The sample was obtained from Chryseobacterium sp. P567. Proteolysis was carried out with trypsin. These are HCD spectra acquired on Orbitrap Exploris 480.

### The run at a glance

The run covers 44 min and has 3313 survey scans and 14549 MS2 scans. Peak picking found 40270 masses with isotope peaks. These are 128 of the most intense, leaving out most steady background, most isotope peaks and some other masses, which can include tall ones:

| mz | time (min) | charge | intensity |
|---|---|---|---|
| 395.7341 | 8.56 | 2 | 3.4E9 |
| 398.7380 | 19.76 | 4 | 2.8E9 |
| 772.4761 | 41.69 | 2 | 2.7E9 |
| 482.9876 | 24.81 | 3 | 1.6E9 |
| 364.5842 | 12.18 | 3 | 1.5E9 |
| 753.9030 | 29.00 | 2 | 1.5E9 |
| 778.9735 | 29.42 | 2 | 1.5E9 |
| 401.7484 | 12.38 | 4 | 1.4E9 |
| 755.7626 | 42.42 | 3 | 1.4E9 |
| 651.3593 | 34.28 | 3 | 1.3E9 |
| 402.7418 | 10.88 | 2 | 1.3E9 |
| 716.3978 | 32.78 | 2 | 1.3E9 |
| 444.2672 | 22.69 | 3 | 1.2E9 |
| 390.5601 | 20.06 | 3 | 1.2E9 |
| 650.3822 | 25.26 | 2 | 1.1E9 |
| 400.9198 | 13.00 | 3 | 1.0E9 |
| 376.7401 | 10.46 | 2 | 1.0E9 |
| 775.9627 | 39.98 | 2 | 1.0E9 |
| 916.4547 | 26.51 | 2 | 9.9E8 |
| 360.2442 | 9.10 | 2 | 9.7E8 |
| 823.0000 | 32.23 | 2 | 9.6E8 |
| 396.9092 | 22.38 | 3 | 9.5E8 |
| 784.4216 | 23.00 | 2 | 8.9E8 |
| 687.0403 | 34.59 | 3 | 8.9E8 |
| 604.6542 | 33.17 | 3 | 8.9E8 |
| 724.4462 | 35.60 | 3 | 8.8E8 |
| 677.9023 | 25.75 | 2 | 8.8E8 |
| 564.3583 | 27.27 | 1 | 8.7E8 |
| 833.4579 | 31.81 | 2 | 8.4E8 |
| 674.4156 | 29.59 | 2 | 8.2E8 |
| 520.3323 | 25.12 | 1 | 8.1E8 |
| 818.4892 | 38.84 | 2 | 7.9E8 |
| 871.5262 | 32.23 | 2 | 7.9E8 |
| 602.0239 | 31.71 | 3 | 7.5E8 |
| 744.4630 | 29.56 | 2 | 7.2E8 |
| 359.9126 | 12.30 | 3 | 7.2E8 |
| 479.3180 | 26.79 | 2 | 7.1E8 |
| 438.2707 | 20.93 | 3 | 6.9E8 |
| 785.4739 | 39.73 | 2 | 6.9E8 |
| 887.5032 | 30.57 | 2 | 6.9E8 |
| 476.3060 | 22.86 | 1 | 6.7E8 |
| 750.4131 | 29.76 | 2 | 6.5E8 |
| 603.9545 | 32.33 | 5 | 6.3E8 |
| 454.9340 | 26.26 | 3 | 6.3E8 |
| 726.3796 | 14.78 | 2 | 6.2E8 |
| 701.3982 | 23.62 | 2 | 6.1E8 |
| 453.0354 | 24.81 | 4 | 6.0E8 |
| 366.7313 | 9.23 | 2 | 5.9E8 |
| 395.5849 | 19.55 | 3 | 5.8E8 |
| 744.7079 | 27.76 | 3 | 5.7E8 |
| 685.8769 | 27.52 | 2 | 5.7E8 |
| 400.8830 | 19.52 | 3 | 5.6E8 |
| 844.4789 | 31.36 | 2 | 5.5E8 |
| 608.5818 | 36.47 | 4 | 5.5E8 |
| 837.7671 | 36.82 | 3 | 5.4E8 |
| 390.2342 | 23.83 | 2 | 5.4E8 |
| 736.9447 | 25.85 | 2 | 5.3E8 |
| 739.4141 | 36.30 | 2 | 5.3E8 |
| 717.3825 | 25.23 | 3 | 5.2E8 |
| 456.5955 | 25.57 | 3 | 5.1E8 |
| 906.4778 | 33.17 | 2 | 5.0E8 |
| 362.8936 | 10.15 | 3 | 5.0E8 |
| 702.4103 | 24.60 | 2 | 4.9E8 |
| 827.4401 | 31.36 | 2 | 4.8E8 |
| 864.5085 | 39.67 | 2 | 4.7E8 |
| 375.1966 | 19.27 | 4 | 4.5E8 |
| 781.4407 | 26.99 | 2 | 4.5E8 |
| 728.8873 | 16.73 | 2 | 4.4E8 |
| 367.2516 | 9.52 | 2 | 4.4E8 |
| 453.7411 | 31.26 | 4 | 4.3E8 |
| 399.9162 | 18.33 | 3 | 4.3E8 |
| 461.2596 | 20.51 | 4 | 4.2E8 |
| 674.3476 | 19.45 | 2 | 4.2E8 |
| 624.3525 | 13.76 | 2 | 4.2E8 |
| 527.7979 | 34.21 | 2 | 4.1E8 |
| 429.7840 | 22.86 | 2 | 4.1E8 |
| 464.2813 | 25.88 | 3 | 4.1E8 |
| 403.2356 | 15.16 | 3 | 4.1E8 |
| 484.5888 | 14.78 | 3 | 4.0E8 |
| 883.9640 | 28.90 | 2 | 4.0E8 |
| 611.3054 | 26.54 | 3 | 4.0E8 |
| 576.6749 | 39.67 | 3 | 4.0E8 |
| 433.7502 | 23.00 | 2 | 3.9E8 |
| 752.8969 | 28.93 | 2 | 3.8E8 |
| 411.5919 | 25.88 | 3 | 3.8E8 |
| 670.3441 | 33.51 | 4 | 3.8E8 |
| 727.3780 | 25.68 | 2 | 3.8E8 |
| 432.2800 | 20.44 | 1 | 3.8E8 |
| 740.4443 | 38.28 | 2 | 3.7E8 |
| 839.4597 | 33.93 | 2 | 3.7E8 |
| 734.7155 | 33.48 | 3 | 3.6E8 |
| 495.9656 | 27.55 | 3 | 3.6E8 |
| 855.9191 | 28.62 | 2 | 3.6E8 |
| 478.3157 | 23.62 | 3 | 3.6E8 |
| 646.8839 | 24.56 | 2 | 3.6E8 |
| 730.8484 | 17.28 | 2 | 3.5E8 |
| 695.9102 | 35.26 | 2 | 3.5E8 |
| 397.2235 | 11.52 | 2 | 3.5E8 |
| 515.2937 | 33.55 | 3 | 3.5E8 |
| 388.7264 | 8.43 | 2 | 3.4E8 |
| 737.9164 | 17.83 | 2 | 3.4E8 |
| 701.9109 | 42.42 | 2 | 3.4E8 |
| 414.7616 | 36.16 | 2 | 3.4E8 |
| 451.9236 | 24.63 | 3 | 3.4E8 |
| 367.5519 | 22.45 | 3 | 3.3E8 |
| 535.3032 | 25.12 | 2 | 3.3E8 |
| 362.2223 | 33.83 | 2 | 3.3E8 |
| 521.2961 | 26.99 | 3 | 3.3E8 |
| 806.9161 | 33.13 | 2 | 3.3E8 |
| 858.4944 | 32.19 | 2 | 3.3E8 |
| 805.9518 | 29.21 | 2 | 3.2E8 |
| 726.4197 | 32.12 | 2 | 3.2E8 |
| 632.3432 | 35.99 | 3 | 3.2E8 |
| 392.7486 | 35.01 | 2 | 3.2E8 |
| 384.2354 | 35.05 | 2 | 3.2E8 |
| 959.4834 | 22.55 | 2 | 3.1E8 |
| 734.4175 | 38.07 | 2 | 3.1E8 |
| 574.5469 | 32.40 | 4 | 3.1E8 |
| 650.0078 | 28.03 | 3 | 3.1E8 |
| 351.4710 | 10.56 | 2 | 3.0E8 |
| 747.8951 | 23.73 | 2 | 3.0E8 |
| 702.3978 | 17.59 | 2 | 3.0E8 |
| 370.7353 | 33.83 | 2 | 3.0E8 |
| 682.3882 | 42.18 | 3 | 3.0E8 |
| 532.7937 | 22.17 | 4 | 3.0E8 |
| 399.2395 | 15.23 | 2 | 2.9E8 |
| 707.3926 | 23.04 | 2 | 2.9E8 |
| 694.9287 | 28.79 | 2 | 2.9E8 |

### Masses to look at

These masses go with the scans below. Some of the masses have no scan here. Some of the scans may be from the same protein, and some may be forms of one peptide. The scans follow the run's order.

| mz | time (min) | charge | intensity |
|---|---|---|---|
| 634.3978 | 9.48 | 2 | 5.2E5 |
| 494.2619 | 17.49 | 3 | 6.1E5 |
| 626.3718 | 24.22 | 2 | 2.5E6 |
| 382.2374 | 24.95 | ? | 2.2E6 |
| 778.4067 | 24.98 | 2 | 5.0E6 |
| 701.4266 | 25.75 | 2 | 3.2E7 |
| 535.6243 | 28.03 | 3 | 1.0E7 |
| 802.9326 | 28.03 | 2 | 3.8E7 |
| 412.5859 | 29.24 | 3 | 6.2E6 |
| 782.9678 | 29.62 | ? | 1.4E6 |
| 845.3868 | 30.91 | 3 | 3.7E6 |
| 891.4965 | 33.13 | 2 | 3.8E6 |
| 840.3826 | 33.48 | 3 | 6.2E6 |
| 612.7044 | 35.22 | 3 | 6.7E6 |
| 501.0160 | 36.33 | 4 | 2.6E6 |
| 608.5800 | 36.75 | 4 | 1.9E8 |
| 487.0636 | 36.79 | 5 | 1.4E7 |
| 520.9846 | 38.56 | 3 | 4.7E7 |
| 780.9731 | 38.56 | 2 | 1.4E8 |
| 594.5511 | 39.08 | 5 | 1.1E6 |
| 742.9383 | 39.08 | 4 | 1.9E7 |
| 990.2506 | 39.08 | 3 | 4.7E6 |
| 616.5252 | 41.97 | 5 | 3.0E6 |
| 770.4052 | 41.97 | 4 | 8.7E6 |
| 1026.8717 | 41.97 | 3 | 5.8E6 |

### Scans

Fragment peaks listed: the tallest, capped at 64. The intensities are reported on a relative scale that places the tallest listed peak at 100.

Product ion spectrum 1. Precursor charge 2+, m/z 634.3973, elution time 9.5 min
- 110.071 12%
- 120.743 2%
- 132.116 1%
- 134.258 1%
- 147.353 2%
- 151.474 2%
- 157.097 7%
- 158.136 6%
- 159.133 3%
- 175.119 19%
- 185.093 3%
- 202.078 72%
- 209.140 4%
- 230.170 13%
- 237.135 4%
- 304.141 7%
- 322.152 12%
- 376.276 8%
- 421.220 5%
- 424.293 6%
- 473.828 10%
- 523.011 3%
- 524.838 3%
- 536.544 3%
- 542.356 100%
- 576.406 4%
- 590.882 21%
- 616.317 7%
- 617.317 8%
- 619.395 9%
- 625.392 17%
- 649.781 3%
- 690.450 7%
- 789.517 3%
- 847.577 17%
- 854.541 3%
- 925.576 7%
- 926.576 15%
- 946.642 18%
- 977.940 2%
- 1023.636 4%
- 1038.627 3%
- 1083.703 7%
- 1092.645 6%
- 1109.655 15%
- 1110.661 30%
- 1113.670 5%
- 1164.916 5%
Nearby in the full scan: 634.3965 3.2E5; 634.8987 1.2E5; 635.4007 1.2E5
Annotated peaks:
376.28: y1 +K[+229.1629]
847.58: y3 +NK[+229.1629]
946.64: y4 +V
473.83: y4^2+
1083.70: y5 +H
542.36: y5^2+
590.88: y6^2+ +P
185.09: b2 +SP
322.15: b3 +H
421.22: b4 +V
304.14: b3-H2O
157.10: a2
625.39: p-H2O^2+
209.14: int HV-CO
237.14: int HV
110.07: H immonium
230.17: whole tag
Likeliest peptide: SPHVNK[+229.1629]K[+229.1629] - secure

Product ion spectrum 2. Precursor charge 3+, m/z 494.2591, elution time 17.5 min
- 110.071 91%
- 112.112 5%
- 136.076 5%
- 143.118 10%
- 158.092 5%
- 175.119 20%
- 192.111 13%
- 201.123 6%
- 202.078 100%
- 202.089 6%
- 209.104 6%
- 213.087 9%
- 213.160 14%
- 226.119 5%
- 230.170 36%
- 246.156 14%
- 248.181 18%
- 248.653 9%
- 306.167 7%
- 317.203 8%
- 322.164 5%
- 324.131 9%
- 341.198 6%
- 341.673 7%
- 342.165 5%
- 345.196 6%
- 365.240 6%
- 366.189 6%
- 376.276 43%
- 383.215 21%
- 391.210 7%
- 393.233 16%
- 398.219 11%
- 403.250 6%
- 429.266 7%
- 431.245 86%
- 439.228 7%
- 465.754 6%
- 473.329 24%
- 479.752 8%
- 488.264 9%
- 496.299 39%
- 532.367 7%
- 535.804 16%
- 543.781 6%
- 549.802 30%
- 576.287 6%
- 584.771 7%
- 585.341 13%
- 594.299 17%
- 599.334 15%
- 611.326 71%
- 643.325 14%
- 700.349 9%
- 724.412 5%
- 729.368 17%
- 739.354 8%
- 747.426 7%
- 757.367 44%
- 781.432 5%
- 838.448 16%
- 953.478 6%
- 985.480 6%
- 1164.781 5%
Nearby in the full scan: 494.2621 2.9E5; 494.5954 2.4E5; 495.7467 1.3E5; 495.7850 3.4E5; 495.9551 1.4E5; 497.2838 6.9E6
Annotated peaks:
175.12: y1 +R
246.16: y2 +A
383.22: y3 +H
192.11: y3^2+
496.30: y4 +L
248.65: y4^2+
611.33: y5 +N[+0.9840]
306.17: y5^2+
724.41: y6 +I
781.43: y7 +G
838.45: y8 +G
953.48: y9 +D
317.20: b1 +[+229.1629]-S
431.25: b2 +N
643.33: b4 +PD
700.35: b5 +G
757.37: b6 +G
985.48: b8 +IN[+0.9840]
158.09: y1-NH3
366.19: y3-NH3
594.30: y5-NH3
739.35: b6-H2O
403.25: a2
729.37: a6
209.10: int HA
213.09: int PD
110.07: H immonium
230.17: whole tag
Likeliest peptide: [+229.1629]-SNPDGGIN[+0.9840]LHAR - secure

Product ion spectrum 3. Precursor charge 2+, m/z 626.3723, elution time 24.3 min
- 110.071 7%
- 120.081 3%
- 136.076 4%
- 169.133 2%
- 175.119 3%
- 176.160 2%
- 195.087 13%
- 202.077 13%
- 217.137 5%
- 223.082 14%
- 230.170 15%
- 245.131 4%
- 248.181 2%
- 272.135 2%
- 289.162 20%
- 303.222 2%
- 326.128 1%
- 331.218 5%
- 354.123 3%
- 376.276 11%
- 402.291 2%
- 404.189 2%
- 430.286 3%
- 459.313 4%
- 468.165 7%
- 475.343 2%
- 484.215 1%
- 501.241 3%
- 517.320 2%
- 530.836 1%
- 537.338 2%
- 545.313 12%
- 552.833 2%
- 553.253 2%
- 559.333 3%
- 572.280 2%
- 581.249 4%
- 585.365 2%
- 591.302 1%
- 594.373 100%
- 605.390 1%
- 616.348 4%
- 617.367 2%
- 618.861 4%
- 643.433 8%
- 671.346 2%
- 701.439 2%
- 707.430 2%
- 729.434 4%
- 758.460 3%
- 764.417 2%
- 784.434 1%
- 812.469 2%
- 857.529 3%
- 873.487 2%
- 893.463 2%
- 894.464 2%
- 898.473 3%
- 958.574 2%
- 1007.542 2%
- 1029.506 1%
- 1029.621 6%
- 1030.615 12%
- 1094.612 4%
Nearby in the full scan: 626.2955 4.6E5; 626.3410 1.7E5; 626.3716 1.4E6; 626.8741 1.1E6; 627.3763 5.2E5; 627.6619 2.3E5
Annotated peaks:
376.28: y1 +K[+229.1629]
707.43: y4 +ALM[+15.9949]
331.22: b1 +[+229.1629]-T
430.29: b2 +V
545.31: b3 +D
616.35: b4 +A
729.43: b5 +L
459.31: y2-CH4SO
643.43: y4-CH4SO
758.46: y5-CH4SO
857.53: y6-CH4SO
812.47: b6-CH4SO
303.22: a1
402.29: a2
517.32: a3
701.44: a5
594.37: p-CH4SO^2+
617.37: p-H2O^2+
230.17: whole tag
Likeliest peptide: [+229.1629]-TVDALM[+15.9949]K[+229.1629] - probable

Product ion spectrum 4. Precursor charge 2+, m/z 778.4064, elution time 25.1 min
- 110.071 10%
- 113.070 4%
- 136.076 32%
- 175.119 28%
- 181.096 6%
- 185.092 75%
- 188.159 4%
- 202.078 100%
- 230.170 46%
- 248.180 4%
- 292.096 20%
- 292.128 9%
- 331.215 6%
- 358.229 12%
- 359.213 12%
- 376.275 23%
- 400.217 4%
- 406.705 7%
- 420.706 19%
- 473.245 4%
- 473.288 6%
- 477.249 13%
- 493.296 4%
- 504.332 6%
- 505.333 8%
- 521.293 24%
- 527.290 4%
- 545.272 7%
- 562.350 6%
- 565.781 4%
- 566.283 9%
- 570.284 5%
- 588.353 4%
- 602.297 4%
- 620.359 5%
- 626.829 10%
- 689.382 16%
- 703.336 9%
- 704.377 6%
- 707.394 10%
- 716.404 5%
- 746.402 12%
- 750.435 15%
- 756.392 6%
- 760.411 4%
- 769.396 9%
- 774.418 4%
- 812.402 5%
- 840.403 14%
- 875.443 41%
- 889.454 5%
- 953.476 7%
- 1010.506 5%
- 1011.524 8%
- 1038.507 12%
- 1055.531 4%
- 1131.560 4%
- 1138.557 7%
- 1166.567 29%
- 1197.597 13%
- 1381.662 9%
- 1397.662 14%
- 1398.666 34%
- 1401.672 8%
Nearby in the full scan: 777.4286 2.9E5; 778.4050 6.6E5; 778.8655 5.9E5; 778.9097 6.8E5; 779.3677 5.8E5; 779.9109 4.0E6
Annotated peaks:
175.12: y1 +R
716.40: y5
1011.52: y8 +GTH
1197.60: y10 +GE
359.21: b1 +[+229.1629]-E
545.27: b3 +GE
602.30: b4 +G
703.34: b5 +T
840.40: b6 +H
420.71: b6^2+
953.48: b7 +L
477.25: b7^2+
570.28: b8^2+ +W
626.83: b9^2+ +L
400.22: y3-NH3
331.22: a1
812.40: a6
769.40: p-H2O^2+
110.07: H immonium
230.17: whole tag
Likeliest peptide: [+229.1629]-EGEGTHLWLER - secure

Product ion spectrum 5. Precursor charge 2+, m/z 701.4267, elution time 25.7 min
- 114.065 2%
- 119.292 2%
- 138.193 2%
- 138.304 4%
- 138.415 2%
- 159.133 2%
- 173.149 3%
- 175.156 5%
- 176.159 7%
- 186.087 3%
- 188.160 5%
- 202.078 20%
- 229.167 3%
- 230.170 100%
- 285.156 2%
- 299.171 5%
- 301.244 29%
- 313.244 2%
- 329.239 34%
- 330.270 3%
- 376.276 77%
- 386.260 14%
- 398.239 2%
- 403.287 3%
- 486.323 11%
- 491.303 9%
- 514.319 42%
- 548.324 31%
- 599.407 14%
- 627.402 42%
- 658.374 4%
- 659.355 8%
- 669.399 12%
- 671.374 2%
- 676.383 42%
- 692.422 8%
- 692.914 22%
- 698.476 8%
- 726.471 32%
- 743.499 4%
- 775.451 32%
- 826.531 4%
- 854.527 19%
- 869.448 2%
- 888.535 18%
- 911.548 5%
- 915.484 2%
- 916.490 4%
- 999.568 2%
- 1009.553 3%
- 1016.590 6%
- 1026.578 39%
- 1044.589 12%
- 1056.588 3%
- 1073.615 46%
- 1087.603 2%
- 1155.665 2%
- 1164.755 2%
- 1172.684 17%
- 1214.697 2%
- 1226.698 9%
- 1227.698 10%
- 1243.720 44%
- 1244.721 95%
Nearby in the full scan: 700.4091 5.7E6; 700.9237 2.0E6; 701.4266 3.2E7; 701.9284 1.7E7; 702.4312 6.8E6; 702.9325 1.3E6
Annotated peaks:
376.28: y1 +K[+229.1629]
491.30: y2 +D
548.32: y3 +G
676.38: y4 +Q
775.45: y5 +V
888.54: y6 +L
1016.59: y7 +Q
1073.62: y8 +G
329.24: b1 +[+229.1629]-V
386.26: b2 +G
514.32: b3 +Q
627.40: b4 +L
726.47: b5 +V
854.53: b6 +Q
911.55: b7 +G
1026.58: b8 +D
658.37: y4-H2O
659.36: y4-NH3
999.57: y7-NH3
1056.59: y8-NH3
1009.55: b8-NH3
301.24: a1
486.32: a3
599.41: a4
698.48: a5
826.53: a6
692.42: p-H2O^2+
692.91: p-NH3^2+
186.09: int GQ
285.16: int VQG
299.17: int GQL
398.24: int GQLV
230.17: whole tag
Likeliest peptide: [+229.1629]-VGQLVQGDK[+229.1629] - secure

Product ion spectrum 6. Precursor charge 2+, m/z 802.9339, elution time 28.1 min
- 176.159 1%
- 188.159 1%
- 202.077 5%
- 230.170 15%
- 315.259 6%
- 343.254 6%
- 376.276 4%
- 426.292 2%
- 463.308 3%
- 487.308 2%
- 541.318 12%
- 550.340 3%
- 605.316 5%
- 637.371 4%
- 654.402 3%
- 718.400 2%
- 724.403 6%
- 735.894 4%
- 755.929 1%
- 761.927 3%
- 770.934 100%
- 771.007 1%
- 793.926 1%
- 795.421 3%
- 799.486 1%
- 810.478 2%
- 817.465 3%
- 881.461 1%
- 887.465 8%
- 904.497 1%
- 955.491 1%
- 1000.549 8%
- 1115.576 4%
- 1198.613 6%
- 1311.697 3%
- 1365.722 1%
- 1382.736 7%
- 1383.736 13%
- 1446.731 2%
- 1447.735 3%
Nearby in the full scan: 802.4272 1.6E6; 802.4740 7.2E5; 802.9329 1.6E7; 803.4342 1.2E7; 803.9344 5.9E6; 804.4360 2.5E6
Annotated peaks:
376.28: y1 +K[+229.1629]
463.31: y2 +S
550.34: y3 +S
637.37: y4 +S
724.40: y5 +S
887.47: y6 +Y
1000.55: y7 +I
1115.58: y8 +D
343.25: b1 +[+229.1629]-L
605.32: b3 +M[+15.9949]D
718.40: b4 +I
881.46: b5 +Y
1198.61: y9-CH4SO
426.29: b2-CH4SO
541.32: b3-CH4SO
654.40: b4-CH4SO
817.47: b5-CH4SO
904.50: b6-CH4SO
315.26: a1
770.93: p-CH4SO^2+
793.93: p-H2O^2+
230.17: whole tag
Likeliest peptide: [+229.1629]-LM[+15.9949]DIYSSSSK[+229.1629] - secure

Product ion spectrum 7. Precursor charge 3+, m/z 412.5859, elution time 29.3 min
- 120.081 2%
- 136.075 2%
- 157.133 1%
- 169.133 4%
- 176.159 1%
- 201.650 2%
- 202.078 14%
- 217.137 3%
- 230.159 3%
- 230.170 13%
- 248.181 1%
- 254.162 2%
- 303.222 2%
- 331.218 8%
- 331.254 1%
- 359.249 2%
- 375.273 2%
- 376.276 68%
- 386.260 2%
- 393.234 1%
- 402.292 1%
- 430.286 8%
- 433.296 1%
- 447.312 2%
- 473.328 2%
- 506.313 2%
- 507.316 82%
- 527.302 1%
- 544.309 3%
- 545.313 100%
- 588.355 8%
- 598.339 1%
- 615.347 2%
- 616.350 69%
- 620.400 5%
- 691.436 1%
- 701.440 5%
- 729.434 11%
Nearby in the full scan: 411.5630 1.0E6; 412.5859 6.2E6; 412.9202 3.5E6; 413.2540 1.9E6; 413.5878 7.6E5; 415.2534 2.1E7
Against scan 3, this peptide measures about 15.99 Da lighter. Shared peaks include that scan's b1, b2, b3, b4, b5 and y1. Shifted by that mass: scan 3's y4 to 691.44.
Annotated peaks:
376.28: y1 +K[+229.1629]
507.32: y2 +M
254.16: y2^2+
620.40: y3 +L
691.44: y4 +A
331.22: b1 +[+229.1629]-T
430.29: b2 +V
545.31: b3 +D
616.35: b4 +A
729.43: b5 +L
359.25: y1-NH3
527.30: b3-H2O
598.34: b4-H2O
303.22: a1
402.29: a2
588.36: a4
701.44: a5
230.17: whole tag
Likeliest peptide: [+229.1629]-TVDALMK[+229.1629] - secure

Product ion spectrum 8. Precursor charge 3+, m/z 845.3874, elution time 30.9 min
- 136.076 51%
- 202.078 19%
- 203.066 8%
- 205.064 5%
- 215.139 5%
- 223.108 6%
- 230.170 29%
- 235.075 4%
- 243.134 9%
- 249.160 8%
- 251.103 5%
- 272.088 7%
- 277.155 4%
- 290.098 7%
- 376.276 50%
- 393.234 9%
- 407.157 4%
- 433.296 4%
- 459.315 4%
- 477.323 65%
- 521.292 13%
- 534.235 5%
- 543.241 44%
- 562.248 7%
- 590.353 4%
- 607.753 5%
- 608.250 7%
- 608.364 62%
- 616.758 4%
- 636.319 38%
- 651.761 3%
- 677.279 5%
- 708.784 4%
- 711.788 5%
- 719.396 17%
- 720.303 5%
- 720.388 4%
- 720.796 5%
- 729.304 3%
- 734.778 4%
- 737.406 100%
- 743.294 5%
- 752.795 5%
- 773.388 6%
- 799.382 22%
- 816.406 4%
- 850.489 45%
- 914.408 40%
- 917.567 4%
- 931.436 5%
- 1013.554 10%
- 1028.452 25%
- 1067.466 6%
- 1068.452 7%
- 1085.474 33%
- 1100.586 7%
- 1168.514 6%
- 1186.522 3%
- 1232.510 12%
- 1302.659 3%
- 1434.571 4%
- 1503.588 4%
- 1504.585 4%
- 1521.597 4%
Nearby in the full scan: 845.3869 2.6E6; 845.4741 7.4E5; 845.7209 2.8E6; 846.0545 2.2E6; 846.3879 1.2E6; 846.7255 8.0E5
Annotated peaks:
376.28: y1 +K[+229.1629]
477.32: y2 +T
608.36: y3 +M
737.41: y4 +E
850.49: y5 +I
1013.55: y6 +Y
1100.59: y7 +S
393.23: b1 +[+229.1629]-Y
521.29: b2 +Q
636.32: b3 +D
799.38: b4 +Y
914.41: b5 +D
1028.45: b6 +N
1085.47: b7 +G
1232.51: b8 +M[+15.9949]
1434.57: b10 +SD
1521.60: b11 +S
459.32: y2-H2O
590.35: y3-H2O
719.40: y4-H2O
1067.47: b7-H2O
1068.45: b7-NH3
1168.51: b8-CH4SO
1503.59: b11-H2O
1504.59: b11-NH3
203.07: int SD
205.06: int GM[+15.9949]
215.14: int IE-CO
223.11: int SY-CO
235.08: int M[+15.9949]S
243.13: int IE
249.16: int YI-CO
251.10: int SY
272.09: int SDS-H2O
277.16: int YI
290.10: int SDS
407.16: int QDY
136.08: Y immonium
230.17: whole tag
Likeliest peptide: [+229.1629]-YQDYDNGM[+15.9949]SDSYIEMTK[+229.1629] - secure

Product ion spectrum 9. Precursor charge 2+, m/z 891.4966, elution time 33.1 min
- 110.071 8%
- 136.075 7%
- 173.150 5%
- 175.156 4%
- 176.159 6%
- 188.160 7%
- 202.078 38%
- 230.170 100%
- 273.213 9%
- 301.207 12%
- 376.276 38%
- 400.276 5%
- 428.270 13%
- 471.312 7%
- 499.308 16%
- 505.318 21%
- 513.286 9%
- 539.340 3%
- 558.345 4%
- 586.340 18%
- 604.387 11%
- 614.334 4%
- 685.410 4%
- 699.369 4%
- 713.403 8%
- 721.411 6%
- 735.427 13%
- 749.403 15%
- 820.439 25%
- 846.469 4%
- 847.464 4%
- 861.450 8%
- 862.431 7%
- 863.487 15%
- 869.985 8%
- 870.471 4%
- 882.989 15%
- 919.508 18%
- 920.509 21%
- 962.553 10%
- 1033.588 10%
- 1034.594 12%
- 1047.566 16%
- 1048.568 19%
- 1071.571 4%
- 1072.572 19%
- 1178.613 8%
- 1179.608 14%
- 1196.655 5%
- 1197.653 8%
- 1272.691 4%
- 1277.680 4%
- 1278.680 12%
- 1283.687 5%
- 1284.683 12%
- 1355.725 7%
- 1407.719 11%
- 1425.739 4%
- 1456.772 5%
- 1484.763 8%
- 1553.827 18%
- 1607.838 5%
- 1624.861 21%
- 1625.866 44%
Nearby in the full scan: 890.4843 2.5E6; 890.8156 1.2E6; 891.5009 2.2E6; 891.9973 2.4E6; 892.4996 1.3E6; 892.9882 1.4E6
Annotated peaks:
376.28: y1 +K[+229.1629]
505.32: y2 +E
604.39: y3 +V
735.43: y4 +M
863.49: y5 +Q
962.55: y6 +V
1033.59: y7 +A
1196.66: y8 +Y
1283.69: y9 +S
428.27: b2 +[+229.1629]-PT
499.31: b3 +A
586.34: b4 +S
749.40: b5 +Y
820.44: b6 +A
919.51: b7 +V
1047.57: b8 +Q
1178.61: b9 +M
1277.68: b10 +V
400.28: a2
471.31: a3
558.35: a4
721.41: a5
882.99: p-NH3^2+
136.08: Y immonium
230.17: whole tag
920.51: b7 13C
1034.59: y7 13C
1048.57: b8 13C
Likeliest peptide: [+229.1629]-PTASYAVQMVEK[+229.1629] - secure

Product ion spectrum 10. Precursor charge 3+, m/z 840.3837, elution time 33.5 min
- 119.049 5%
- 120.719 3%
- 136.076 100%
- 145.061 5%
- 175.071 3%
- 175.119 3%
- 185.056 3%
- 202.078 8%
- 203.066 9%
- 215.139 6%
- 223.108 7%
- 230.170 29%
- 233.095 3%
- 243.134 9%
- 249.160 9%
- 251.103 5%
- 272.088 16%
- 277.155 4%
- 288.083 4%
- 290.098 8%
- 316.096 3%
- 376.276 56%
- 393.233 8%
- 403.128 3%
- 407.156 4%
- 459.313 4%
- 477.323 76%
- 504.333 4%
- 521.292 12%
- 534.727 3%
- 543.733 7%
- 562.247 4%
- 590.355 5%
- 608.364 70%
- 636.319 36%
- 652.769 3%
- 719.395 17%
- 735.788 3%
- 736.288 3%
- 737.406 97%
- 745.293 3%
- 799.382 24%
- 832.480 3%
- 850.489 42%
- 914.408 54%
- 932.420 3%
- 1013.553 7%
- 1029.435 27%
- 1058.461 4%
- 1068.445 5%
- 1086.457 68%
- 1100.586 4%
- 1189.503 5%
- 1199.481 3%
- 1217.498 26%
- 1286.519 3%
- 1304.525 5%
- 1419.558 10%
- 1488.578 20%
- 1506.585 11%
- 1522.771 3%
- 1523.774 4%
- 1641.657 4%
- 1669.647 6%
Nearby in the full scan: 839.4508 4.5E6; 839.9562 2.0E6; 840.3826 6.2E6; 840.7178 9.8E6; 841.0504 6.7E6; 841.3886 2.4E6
Compared with scan 8, the neutral mass is about 15.01 Da lighter. Recurring here: scan 8's b5, y1, y2, y3, y4, y5, y6 and y7. Moved by the same mass: that scan's b8 to 1217.50, b10 to 1419.56, b11 to 1506.59.
Annotated peaks:
376.28: y1 +K[+229.1629]
477.32: y2 +T
608.36: y3 +M
737.41: y4 +E
850.49: y5 +I
1013.55: y6 +Y
1100.59: y7 +S
393.23: b1 +[+229.1629]-Y
521.29: b2 +Q
636.32: b3 +D
799.38: b4 +Y
914.41: b5 +D
1029.44: b6 +N[+0.9840]
1086.46: b7 +G
1217.50: b8 +M
1304.53: b9 +S
1419.56: b10 +D
1506.59: b11 +S
1669.65: b12 +Y
459.31: y2-H2O
590.36: y3-H2O
719.40: y4-H2O
832.48: y5-H2O
1068.45: b7-H2O
1199.48: b8-H2O
1286.52: b9-H2O
1488.58: b11-H2O
1058.46: a7
1189.50: a8
1641.66: a12
175.07: int SD-CO
185.06: int SD-H2O
203.07: int SD
215.14: int IE-CO
223.11: int SY-CO
233.10: int MT
243.13: int IE
249.16: int YI-CO
251.10: int SY
272.09: int SDS-H2O
277.16: int YI
288.08: int DN[+0.9840]G
290.10: int SDS
407.16: int QDY
136.08: Y immonium
230.17: whole tag
Likeliest peptide: [+229.1629]-YQDYDN[+0.9840]GMSDSYIEMTK[+229.1629] - secure

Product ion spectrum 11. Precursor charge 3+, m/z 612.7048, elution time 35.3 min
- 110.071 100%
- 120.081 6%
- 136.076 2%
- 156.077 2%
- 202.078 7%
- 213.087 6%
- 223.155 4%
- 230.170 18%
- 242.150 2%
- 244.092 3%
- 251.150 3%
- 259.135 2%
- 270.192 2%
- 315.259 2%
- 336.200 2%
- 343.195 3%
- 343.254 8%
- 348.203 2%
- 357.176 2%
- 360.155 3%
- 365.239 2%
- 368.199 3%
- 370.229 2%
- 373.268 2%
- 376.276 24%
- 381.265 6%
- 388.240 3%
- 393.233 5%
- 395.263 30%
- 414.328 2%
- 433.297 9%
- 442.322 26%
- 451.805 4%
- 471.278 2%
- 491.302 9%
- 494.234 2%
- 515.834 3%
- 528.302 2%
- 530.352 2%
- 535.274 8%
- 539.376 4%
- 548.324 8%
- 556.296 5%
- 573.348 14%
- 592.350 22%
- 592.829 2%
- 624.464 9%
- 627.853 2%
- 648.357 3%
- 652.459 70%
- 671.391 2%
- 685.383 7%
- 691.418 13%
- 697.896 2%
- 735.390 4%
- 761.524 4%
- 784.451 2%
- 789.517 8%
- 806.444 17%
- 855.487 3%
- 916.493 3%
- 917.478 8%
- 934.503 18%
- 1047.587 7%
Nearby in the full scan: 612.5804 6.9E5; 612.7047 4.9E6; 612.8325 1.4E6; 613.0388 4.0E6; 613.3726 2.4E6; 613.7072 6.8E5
Annotated peaks:
376.28: y1 +K[+229.1629]
491.30: y2 +D
592.35: y3 +T
691.42: y4 +V
806.44: y5 +D
934.50: y6 +Q
1047.59: y7 +I
592.83: y8^2+ +H
697.90: y10^2+ +PL
343.25: b1 +[+229.1629]-L
442.32: b2 +V
539.38: b3 +P
652.46: b4 +L
789.52: b5 +H
395.26: b5^2+
451.81: b6^2+ +I
515.83: b7^2+ +Q
573.35: b8^2+ +D
916.49: y6-H2O
917.48: y6-NH3
315.26: a1
414.33: a2
624.46: a4
761.52: a5
223.16: int LH-CO
242.15: int IQ
244.09: int QD
251.15: int LH
348.20: int PLH
357.18: int IQD
494.23: int HIQD
110.07: H immonium
230.17: whole tag
Likeliest peptide: [+229.1629]-LVPLHIQDVTDK[+229.1629] - secure

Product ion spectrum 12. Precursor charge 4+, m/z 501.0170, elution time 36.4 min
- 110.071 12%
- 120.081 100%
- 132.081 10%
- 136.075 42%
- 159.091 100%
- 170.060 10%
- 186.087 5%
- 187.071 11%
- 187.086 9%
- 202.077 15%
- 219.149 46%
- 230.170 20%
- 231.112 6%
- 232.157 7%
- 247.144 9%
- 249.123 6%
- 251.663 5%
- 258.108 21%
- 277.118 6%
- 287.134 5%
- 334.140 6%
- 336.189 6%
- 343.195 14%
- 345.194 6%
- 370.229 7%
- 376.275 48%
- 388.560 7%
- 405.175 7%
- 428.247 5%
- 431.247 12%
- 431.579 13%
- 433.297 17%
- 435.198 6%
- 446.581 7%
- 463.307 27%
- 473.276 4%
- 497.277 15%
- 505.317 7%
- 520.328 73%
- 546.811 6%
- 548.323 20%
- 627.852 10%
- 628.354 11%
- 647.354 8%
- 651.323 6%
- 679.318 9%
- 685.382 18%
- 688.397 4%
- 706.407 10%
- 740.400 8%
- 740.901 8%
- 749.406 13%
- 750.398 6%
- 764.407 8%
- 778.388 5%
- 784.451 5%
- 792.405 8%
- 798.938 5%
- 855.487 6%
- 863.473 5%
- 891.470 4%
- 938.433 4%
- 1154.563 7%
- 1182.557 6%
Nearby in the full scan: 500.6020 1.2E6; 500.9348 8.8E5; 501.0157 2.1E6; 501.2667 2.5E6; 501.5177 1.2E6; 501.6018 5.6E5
Annotated peaks:
376.28: y1 +K[+229.1629]
463.31: y2 +S
232.16: y2^2+
520.33: y3 +G
706.41: y4 +W
749.41: y10^2+
798.94: y11^2+ +V
258.11: b3 +AGE
405.18: b4 +F
938.43: b8
1182.56: b10 +PF
251.66: y3-H2O^2+
688.40: y4-H2O
345.19: y4-NH3^2+
740.40: y10-H2O^2+
863.47: y12-H2O^2+
1154.56: a10
187.07: int GE
219.15: int FV-CO
247.14: int FV
249.12: int EF-CO
277.12: int EF
334.14: int GEF
435.20: int YDR
120.08: F immonium
136.08: Y immonium
159.09: W immonium
230.17: whole tag
740.90: y10-H2O^2+ 13C
Likeliest peptide: AGEFVYDRPFLWGSK[+229.1629] - secure

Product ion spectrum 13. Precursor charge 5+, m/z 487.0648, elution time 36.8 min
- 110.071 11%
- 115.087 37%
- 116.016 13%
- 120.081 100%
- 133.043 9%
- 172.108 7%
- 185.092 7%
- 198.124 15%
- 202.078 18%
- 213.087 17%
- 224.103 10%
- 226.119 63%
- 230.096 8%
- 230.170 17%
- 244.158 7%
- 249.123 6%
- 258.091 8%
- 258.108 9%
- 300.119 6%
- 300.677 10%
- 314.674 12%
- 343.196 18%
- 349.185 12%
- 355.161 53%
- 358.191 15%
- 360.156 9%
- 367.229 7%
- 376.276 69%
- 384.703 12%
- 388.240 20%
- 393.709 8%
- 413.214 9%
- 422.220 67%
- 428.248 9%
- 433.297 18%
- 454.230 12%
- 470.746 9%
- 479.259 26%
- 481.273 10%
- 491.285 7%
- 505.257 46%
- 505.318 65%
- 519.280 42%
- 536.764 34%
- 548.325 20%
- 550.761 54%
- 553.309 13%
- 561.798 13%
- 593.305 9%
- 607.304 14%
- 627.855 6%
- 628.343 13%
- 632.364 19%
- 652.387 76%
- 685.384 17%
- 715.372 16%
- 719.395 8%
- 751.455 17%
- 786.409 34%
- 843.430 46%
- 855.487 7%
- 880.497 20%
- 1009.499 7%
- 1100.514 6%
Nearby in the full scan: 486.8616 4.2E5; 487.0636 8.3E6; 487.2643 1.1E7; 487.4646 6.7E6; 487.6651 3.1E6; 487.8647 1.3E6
Annotated peaks:
376.28: y1 +K[+229.1629]
505.32: y2 +E
652.39: y3 +F
751.46: y4 +V
880.50: y5 +E
553.31: y7^2+ +PQ
367.23: b1 +[+229.1629]-H
481.27: b2 +N
628.34: b3 +F
314.67: b3^2+
715.37: b4 +S
358.19: b4^2+
786.41: b5 +A
393.71: b5^2+
843.43: b6 +G
422.22: b6^2+
470.75: b7^2+ +P
1100.51: b8 +C[+57.0215]
550.76: b8^2+
607.30: b9^2+ +I
244.16: y2-H2O^2+
349.19: b4-H2O^2+
384.70: b5-H2O^2+
413.21: b6-H2O^2+
198.12: int PQ-CO
226.12: int PQ
230.10: int PC[+57.0215]-CO
258.09: int PC[+57.0215]
258.11: int QE
355.16: int PQE
454.23: int PQEV
110.07: H immonium
120.08: F immonium
133.04: C(cam) immonium
230.17: whole tag
Likeliest peptide: [+229.1629]-HNFSAGPC[+57.0215]ILPQEVFEK[+229.1629] - secure

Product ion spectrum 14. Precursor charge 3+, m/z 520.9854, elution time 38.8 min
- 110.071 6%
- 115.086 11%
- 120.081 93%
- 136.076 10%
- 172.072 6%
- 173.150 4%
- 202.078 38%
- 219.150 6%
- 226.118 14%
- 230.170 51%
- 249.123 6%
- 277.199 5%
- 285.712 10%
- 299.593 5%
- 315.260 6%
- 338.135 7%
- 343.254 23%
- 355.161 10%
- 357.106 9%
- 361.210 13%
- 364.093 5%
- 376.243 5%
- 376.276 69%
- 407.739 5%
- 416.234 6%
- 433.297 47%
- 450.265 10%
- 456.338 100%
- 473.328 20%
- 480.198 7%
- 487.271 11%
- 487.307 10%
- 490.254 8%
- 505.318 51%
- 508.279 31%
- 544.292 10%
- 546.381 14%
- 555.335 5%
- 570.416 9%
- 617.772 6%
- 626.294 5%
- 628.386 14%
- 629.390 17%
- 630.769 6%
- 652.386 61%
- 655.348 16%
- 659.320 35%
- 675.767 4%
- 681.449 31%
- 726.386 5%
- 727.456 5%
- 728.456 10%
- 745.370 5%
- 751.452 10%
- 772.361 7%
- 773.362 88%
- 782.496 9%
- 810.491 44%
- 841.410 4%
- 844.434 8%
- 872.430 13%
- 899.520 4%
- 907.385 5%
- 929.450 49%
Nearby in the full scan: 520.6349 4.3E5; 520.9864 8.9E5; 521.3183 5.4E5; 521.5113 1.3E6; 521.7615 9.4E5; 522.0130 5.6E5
Compared with scan 13, the neutral mass is about 870.35 Da lighter. Shared peaks include that scan's y1, y2, y3 and y4.
Annotated peaks:
376.28: y1 +K[+229.1629]
505.32: y2 +E
652.39: y3 +F
751.45: y4 +V
343.25: b1 +[+229.1629]-I
456.34: b2 +L
681.45: b4 +PQ
810.49: b5 +E
487.31: y2-H2O
315.26: a1
782.50: a5
226.12: int PQ
355.16: int PQE
120.08: F immonium
230.17: whole tag
Likeliest peptide: [+229.1629]-ILPQEVFEK[+229.1629] - secure

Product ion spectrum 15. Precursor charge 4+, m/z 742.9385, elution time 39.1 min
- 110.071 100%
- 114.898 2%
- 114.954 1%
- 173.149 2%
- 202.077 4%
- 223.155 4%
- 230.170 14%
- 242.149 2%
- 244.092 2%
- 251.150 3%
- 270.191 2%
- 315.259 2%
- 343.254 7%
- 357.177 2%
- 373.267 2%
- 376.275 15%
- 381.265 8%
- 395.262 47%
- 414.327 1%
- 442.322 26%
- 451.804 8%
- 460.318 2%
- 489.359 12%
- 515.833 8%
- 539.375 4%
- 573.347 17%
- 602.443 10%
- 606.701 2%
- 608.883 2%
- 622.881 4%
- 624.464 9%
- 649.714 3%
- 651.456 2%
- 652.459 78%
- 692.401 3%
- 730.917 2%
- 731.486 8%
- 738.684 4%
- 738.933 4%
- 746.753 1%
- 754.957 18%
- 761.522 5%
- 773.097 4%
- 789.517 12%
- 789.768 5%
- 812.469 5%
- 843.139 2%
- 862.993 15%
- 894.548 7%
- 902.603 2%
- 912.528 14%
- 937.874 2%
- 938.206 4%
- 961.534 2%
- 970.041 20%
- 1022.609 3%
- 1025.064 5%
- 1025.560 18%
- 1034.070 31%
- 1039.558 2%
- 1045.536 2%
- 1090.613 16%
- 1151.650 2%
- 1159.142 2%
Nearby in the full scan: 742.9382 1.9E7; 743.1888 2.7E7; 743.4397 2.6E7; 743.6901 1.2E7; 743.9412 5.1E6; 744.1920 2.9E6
Compared with scan 11, the neutral mass is about 1132.63 Da heavier. The peaks in common include scan 11's b3, b4, b5, b5^2+, b6^2+, b7^2+, b8^2+ and y1. Shifted by that mass, divided by the ion's charge: scan 11's y8^2+ to 1159.14 (y15^2+ here).
Annotated peaks:
376.28: y1 +K[+229.1629]
489.36: y2 +L
602.44: y3 +L
731.49: y4 +E
894.55: y5 +Y
1022.61: y6 +Q
1151.65: y7 +E
754.96: y8^2+ +K[+229.1629]
812.47: y9^2+ +D
862.99: y10^2+ +T
912.53: y11^2+ +V
970.04: y12^2+ +D
1034.07: y13^2+ +Q
1090.61: y14^2+ +I
1159.14: y15^2+ +H
773.10: y15^3+
843.14: y17^3+ +PL
343.25: b1 +[+229.1629]-L
442.32: b2 +V
539.38: b3 +P
652.46: b4 +L
789.52: b5 +H
395.26: b5^2+
902.60: b6 +I
451.80: b6^2+
515.83: b7^2+ +Q
573.35: b8^2+ +D
622.88: b9^2+ +V
730.92: b11^2+ +TD
606.70: b12^3+ +K[+229.1629]
649.71: b13^3+ +E
692.40: b14^3+ +Q
746.75: b15^3+ +Y
789.77: b16^3+ +E
961.53: y12-NH3^2+
1025.06: y13-H2O^2+
1025.56: y13-NH3^2+
315.26: a1
414.33: a2
624.46: a4
761.52: a5
738.68: p-NH3^4+
223.16: int LH-CO
242.15: int IQ
244.09: int QD
251.15: int LH
357.18: int IQD
110.07: H immonium
230.17: whole tag
738.93: p-NH3^4+ 13C
Likeliest peptide: [+229.1629]-LVPLHIQDVTDK[+229.1629]EQYELLK[+229.1629] - secure

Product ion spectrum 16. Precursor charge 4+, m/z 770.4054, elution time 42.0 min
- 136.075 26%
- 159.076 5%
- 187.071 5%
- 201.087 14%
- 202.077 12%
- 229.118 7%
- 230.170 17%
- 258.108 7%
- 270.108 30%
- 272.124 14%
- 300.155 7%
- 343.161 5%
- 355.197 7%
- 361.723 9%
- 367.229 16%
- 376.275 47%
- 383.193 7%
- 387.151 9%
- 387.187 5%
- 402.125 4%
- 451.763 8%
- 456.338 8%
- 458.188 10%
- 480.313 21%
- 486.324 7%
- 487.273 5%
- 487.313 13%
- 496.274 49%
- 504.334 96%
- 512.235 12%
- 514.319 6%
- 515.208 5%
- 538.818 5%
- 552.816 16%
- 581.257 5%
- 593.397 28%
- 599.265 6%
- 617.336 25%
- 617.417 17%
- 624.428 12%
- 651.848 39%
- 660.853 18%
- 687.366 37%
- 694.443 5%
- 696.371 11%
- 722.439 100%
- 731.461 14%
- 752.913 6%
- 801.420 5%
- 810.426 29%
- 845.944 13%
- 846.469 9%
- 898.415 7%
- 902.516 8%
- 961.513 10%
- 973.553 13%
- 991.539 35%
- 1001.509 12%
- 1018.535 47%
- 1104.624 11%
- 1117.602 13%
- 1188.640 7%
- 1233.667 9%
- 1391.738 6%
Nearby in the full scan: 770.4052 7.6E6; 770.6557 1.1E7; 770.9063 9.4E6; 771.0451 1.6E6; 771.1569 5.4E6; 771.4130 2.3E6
Annotated peaks:
376.28: y1 +K[+229.1629]
504.33: y2 +Q
617.42: y3 +I
731.46: y4 +N
961.51: y6 +DD
1018.54: y7 +G
1117.60: y8 +V
1188.64: y9 +A
367.23: b1 +[+229.1629]-H
480.31: b2 +I
593.40: b3 +L
722.44: b4 +E
361.72: b4^2+
991.54: b7 +PGD
496.27: b7^2+
1104.62: b8 +I
552.82: b8^2+
1233.67: b9 +E
617.34: b9^2+
660.85: b10^2+ +S
1391.74: b11 +A
696.37: b11^2+
752.91: b12^2+ +I
810.43: b13^2+ +D
845.94: b14^2+ +A
486.32: y2-H2O
1001.51: y7-NH3
487.27: b7-H2O^2+
651.85: b10-H2O^2+
687.37: b11-H2O^2+
801.42: b13-H2O^2+
694.44: a4
159.08: int SA
187.07: int DA
201.09: int AE
229.12: int DI
258.11: int DAA
270.11: int PGD
272.12: int AAE
300.16: int AID
343.16: int DNI
383.19: int PGDI
387.15: int DAAE
387.19: int SAID
402.13: int GDDN
458.19: int DDNI
512.24: int PGDIE
599.27: int PGDIES
230.17: whole tag
Likeliest peptide: [+229.1629]-HILEPGDIESAIDAAEAVGDDNIQK[+229.1629] - secure

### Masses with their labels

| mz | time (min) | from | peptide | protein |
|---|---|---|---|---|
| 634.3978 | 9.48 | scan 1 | SPHVNK[+229.1629]K[+229.1629] | rpsJ |
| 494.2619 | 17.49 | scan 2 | [+229.1629]-SNPDGGIN[+0.9840]LHAR | RluA family pseudouridine synthase (A0AAD0YUS9) |
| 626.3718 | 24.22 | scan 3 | [+229.1629]-TVDALM[+15.9949]K[+229.1629] | rpsJ |
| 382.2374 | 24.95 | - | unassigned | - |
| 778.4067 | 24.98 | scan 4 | [+229.1629]-EGEGTHLWLER | ccoN |
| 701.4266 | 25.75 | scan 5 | [+229.1629]-VGQLVQGDK[+229.1629] | RluA family pseudouridine synthase (A0AAD0YUS9) |
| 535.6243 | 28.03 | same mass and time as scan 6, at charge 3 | [+229.1629]-LM[+15.9949]DIYSSSSK[+229.1629] | rpsJ |
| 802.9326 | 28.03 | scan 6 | [+229.1629]-LM[+15.9949]DIYSSSSK[+229.1629] | rpsJ |
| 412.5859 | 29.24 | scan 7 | [+229.1629]-TVDALMK[+229.1629] | rpsJ |
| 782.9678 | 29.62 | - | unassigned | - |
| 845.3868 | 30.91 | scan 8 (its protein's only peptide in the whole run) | [+229.1629]-YQDYDNGM[+15.9949]SDSYIEMTK[+229.1629] | Tetratricopeptide repeat protein (A0A0N0IWW7) (rests on one peptide) |
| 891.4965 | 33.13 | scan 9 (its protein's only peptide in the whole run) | [+229.1629]-PTASYAVQMVEK[+229.1629] | Hydroxymethylglutaryl-CoA synthase family protein (A0AAD1DVL1) (rests on one peptide) |
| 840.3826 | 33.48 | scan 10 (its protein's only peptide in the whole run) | [+229.1629]-YQDYDN[+0.9840]GMSDSYIEMTK[+229.1629] | Tetratricopeptide repeat protein (A0A0N0IWW7) (rests on one peptide) |
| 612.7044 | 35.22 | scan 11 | [+229.1629]-LVPLHIQDVTDK[+229.1629] | RNA-binding S4 domain-containing protein (A0A1Z3W8D4) |
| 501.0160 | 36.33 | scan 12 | AGEFVYDRPFLWGSK[+229.1629] | ccoN |
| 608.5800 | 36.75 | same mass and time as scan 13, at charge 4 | [+229.1629]-HNFSAGPC[+57.0215]ILPQEVFEK[+229.1629] | serC |
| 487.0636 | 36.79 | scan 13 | [+229.1629]-HNFSAGPC[+57.0215]ILPQEVFEK[+229.1629] | serC |
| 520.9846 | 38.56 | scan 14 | [+229.1629]-ILPQEVFEK[+229.1629] | serC |
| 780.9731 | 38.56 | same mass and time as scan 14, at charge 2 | [+229.1629]-ILPQEVFEK[+229.1629] | serC |
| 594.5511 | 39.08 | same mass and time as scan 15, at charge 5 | [+229.1629]-LVPLHIQDVTDK[+229.1629]EQYELLK[+229.1629] | RNA-binding S4 domain-containing protein (A0A1Z3W8D4) |
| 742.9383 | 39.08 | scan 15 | [+229.1629]-LVPLHIQDVTDK[+229.1629]EQYELLK[+229.1629] | RNA-binding S4 domain-containing protein (A0A1Z3W8D4) |
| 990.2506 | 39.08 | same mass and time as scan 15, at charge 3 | [+229.1629]-LVPLHIQDVTDK[+229.1629]EQYELLK[+229.1629] | RNA-binding S4 domain-containing protein (A0A1Z3W8D4) |
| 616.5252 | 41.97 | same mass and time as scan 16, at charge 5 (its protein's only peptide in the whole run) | [+229.1629]-HILEPGDIESAIDAAEAVGDDNIQK[+229.1629] | Metalloprotease (A0A411DRP8) (rests on one peptide) |
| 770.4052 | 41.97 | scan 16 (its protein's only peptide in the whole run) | [+229.1629]-HILEPGDIESAIDAAEAVGDDNIQK[+229.1629] | Metalloprotease (A0A411DRP8) (rests on one peptide) |
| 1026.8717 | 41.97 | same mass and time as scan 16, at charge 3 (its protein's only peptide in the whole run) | [+229.1629]-HILEPGDIESAIDAAEAVGDDNIQK[+229.1629] | Metalloprotease (A0A411DRP8) (rests on one peptide) |

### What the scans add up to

- Scans 1, 3, 6 and 7: 3 peptides of Small ribosomal subunit protein uS10 (rpsJ, A0A0N0ZUR8, Chryseobacterium indologenes). These scans cover residues 53-59 and 72-88 of its 101 residues.
- Scans 2 and 5: 2 peptides of RluA family pseudouridine synthase (EG352_13660, A0AAD0YUS9, Chryseobacterium indologenes). These scans cover residues 20-28 and 184-195 of its 226 residues.
- Scans 4 and 12: 2 peptides of cytochrome-c oxidase (ccoN, A0A411DP13, Chryseobacterium indologenes). These scans cover residues 508-518 and 602-616 of its 753 residues.
- Scans 11 and 15: 2 peptides of RNA-binding S4 domain-containing protein (EG352_19700, A0A1Z3W8D4, Chryseobacterium indologenes). These scans cover residues 72-90 of its 145 residues.
- Scans 13 and 14: 2 peptides of Phosphoserine aminotransferase (serC, A0A0N0ZVB0, Chryseobacterium indologenes). These scans cover residues 5-21 of its 354 residues.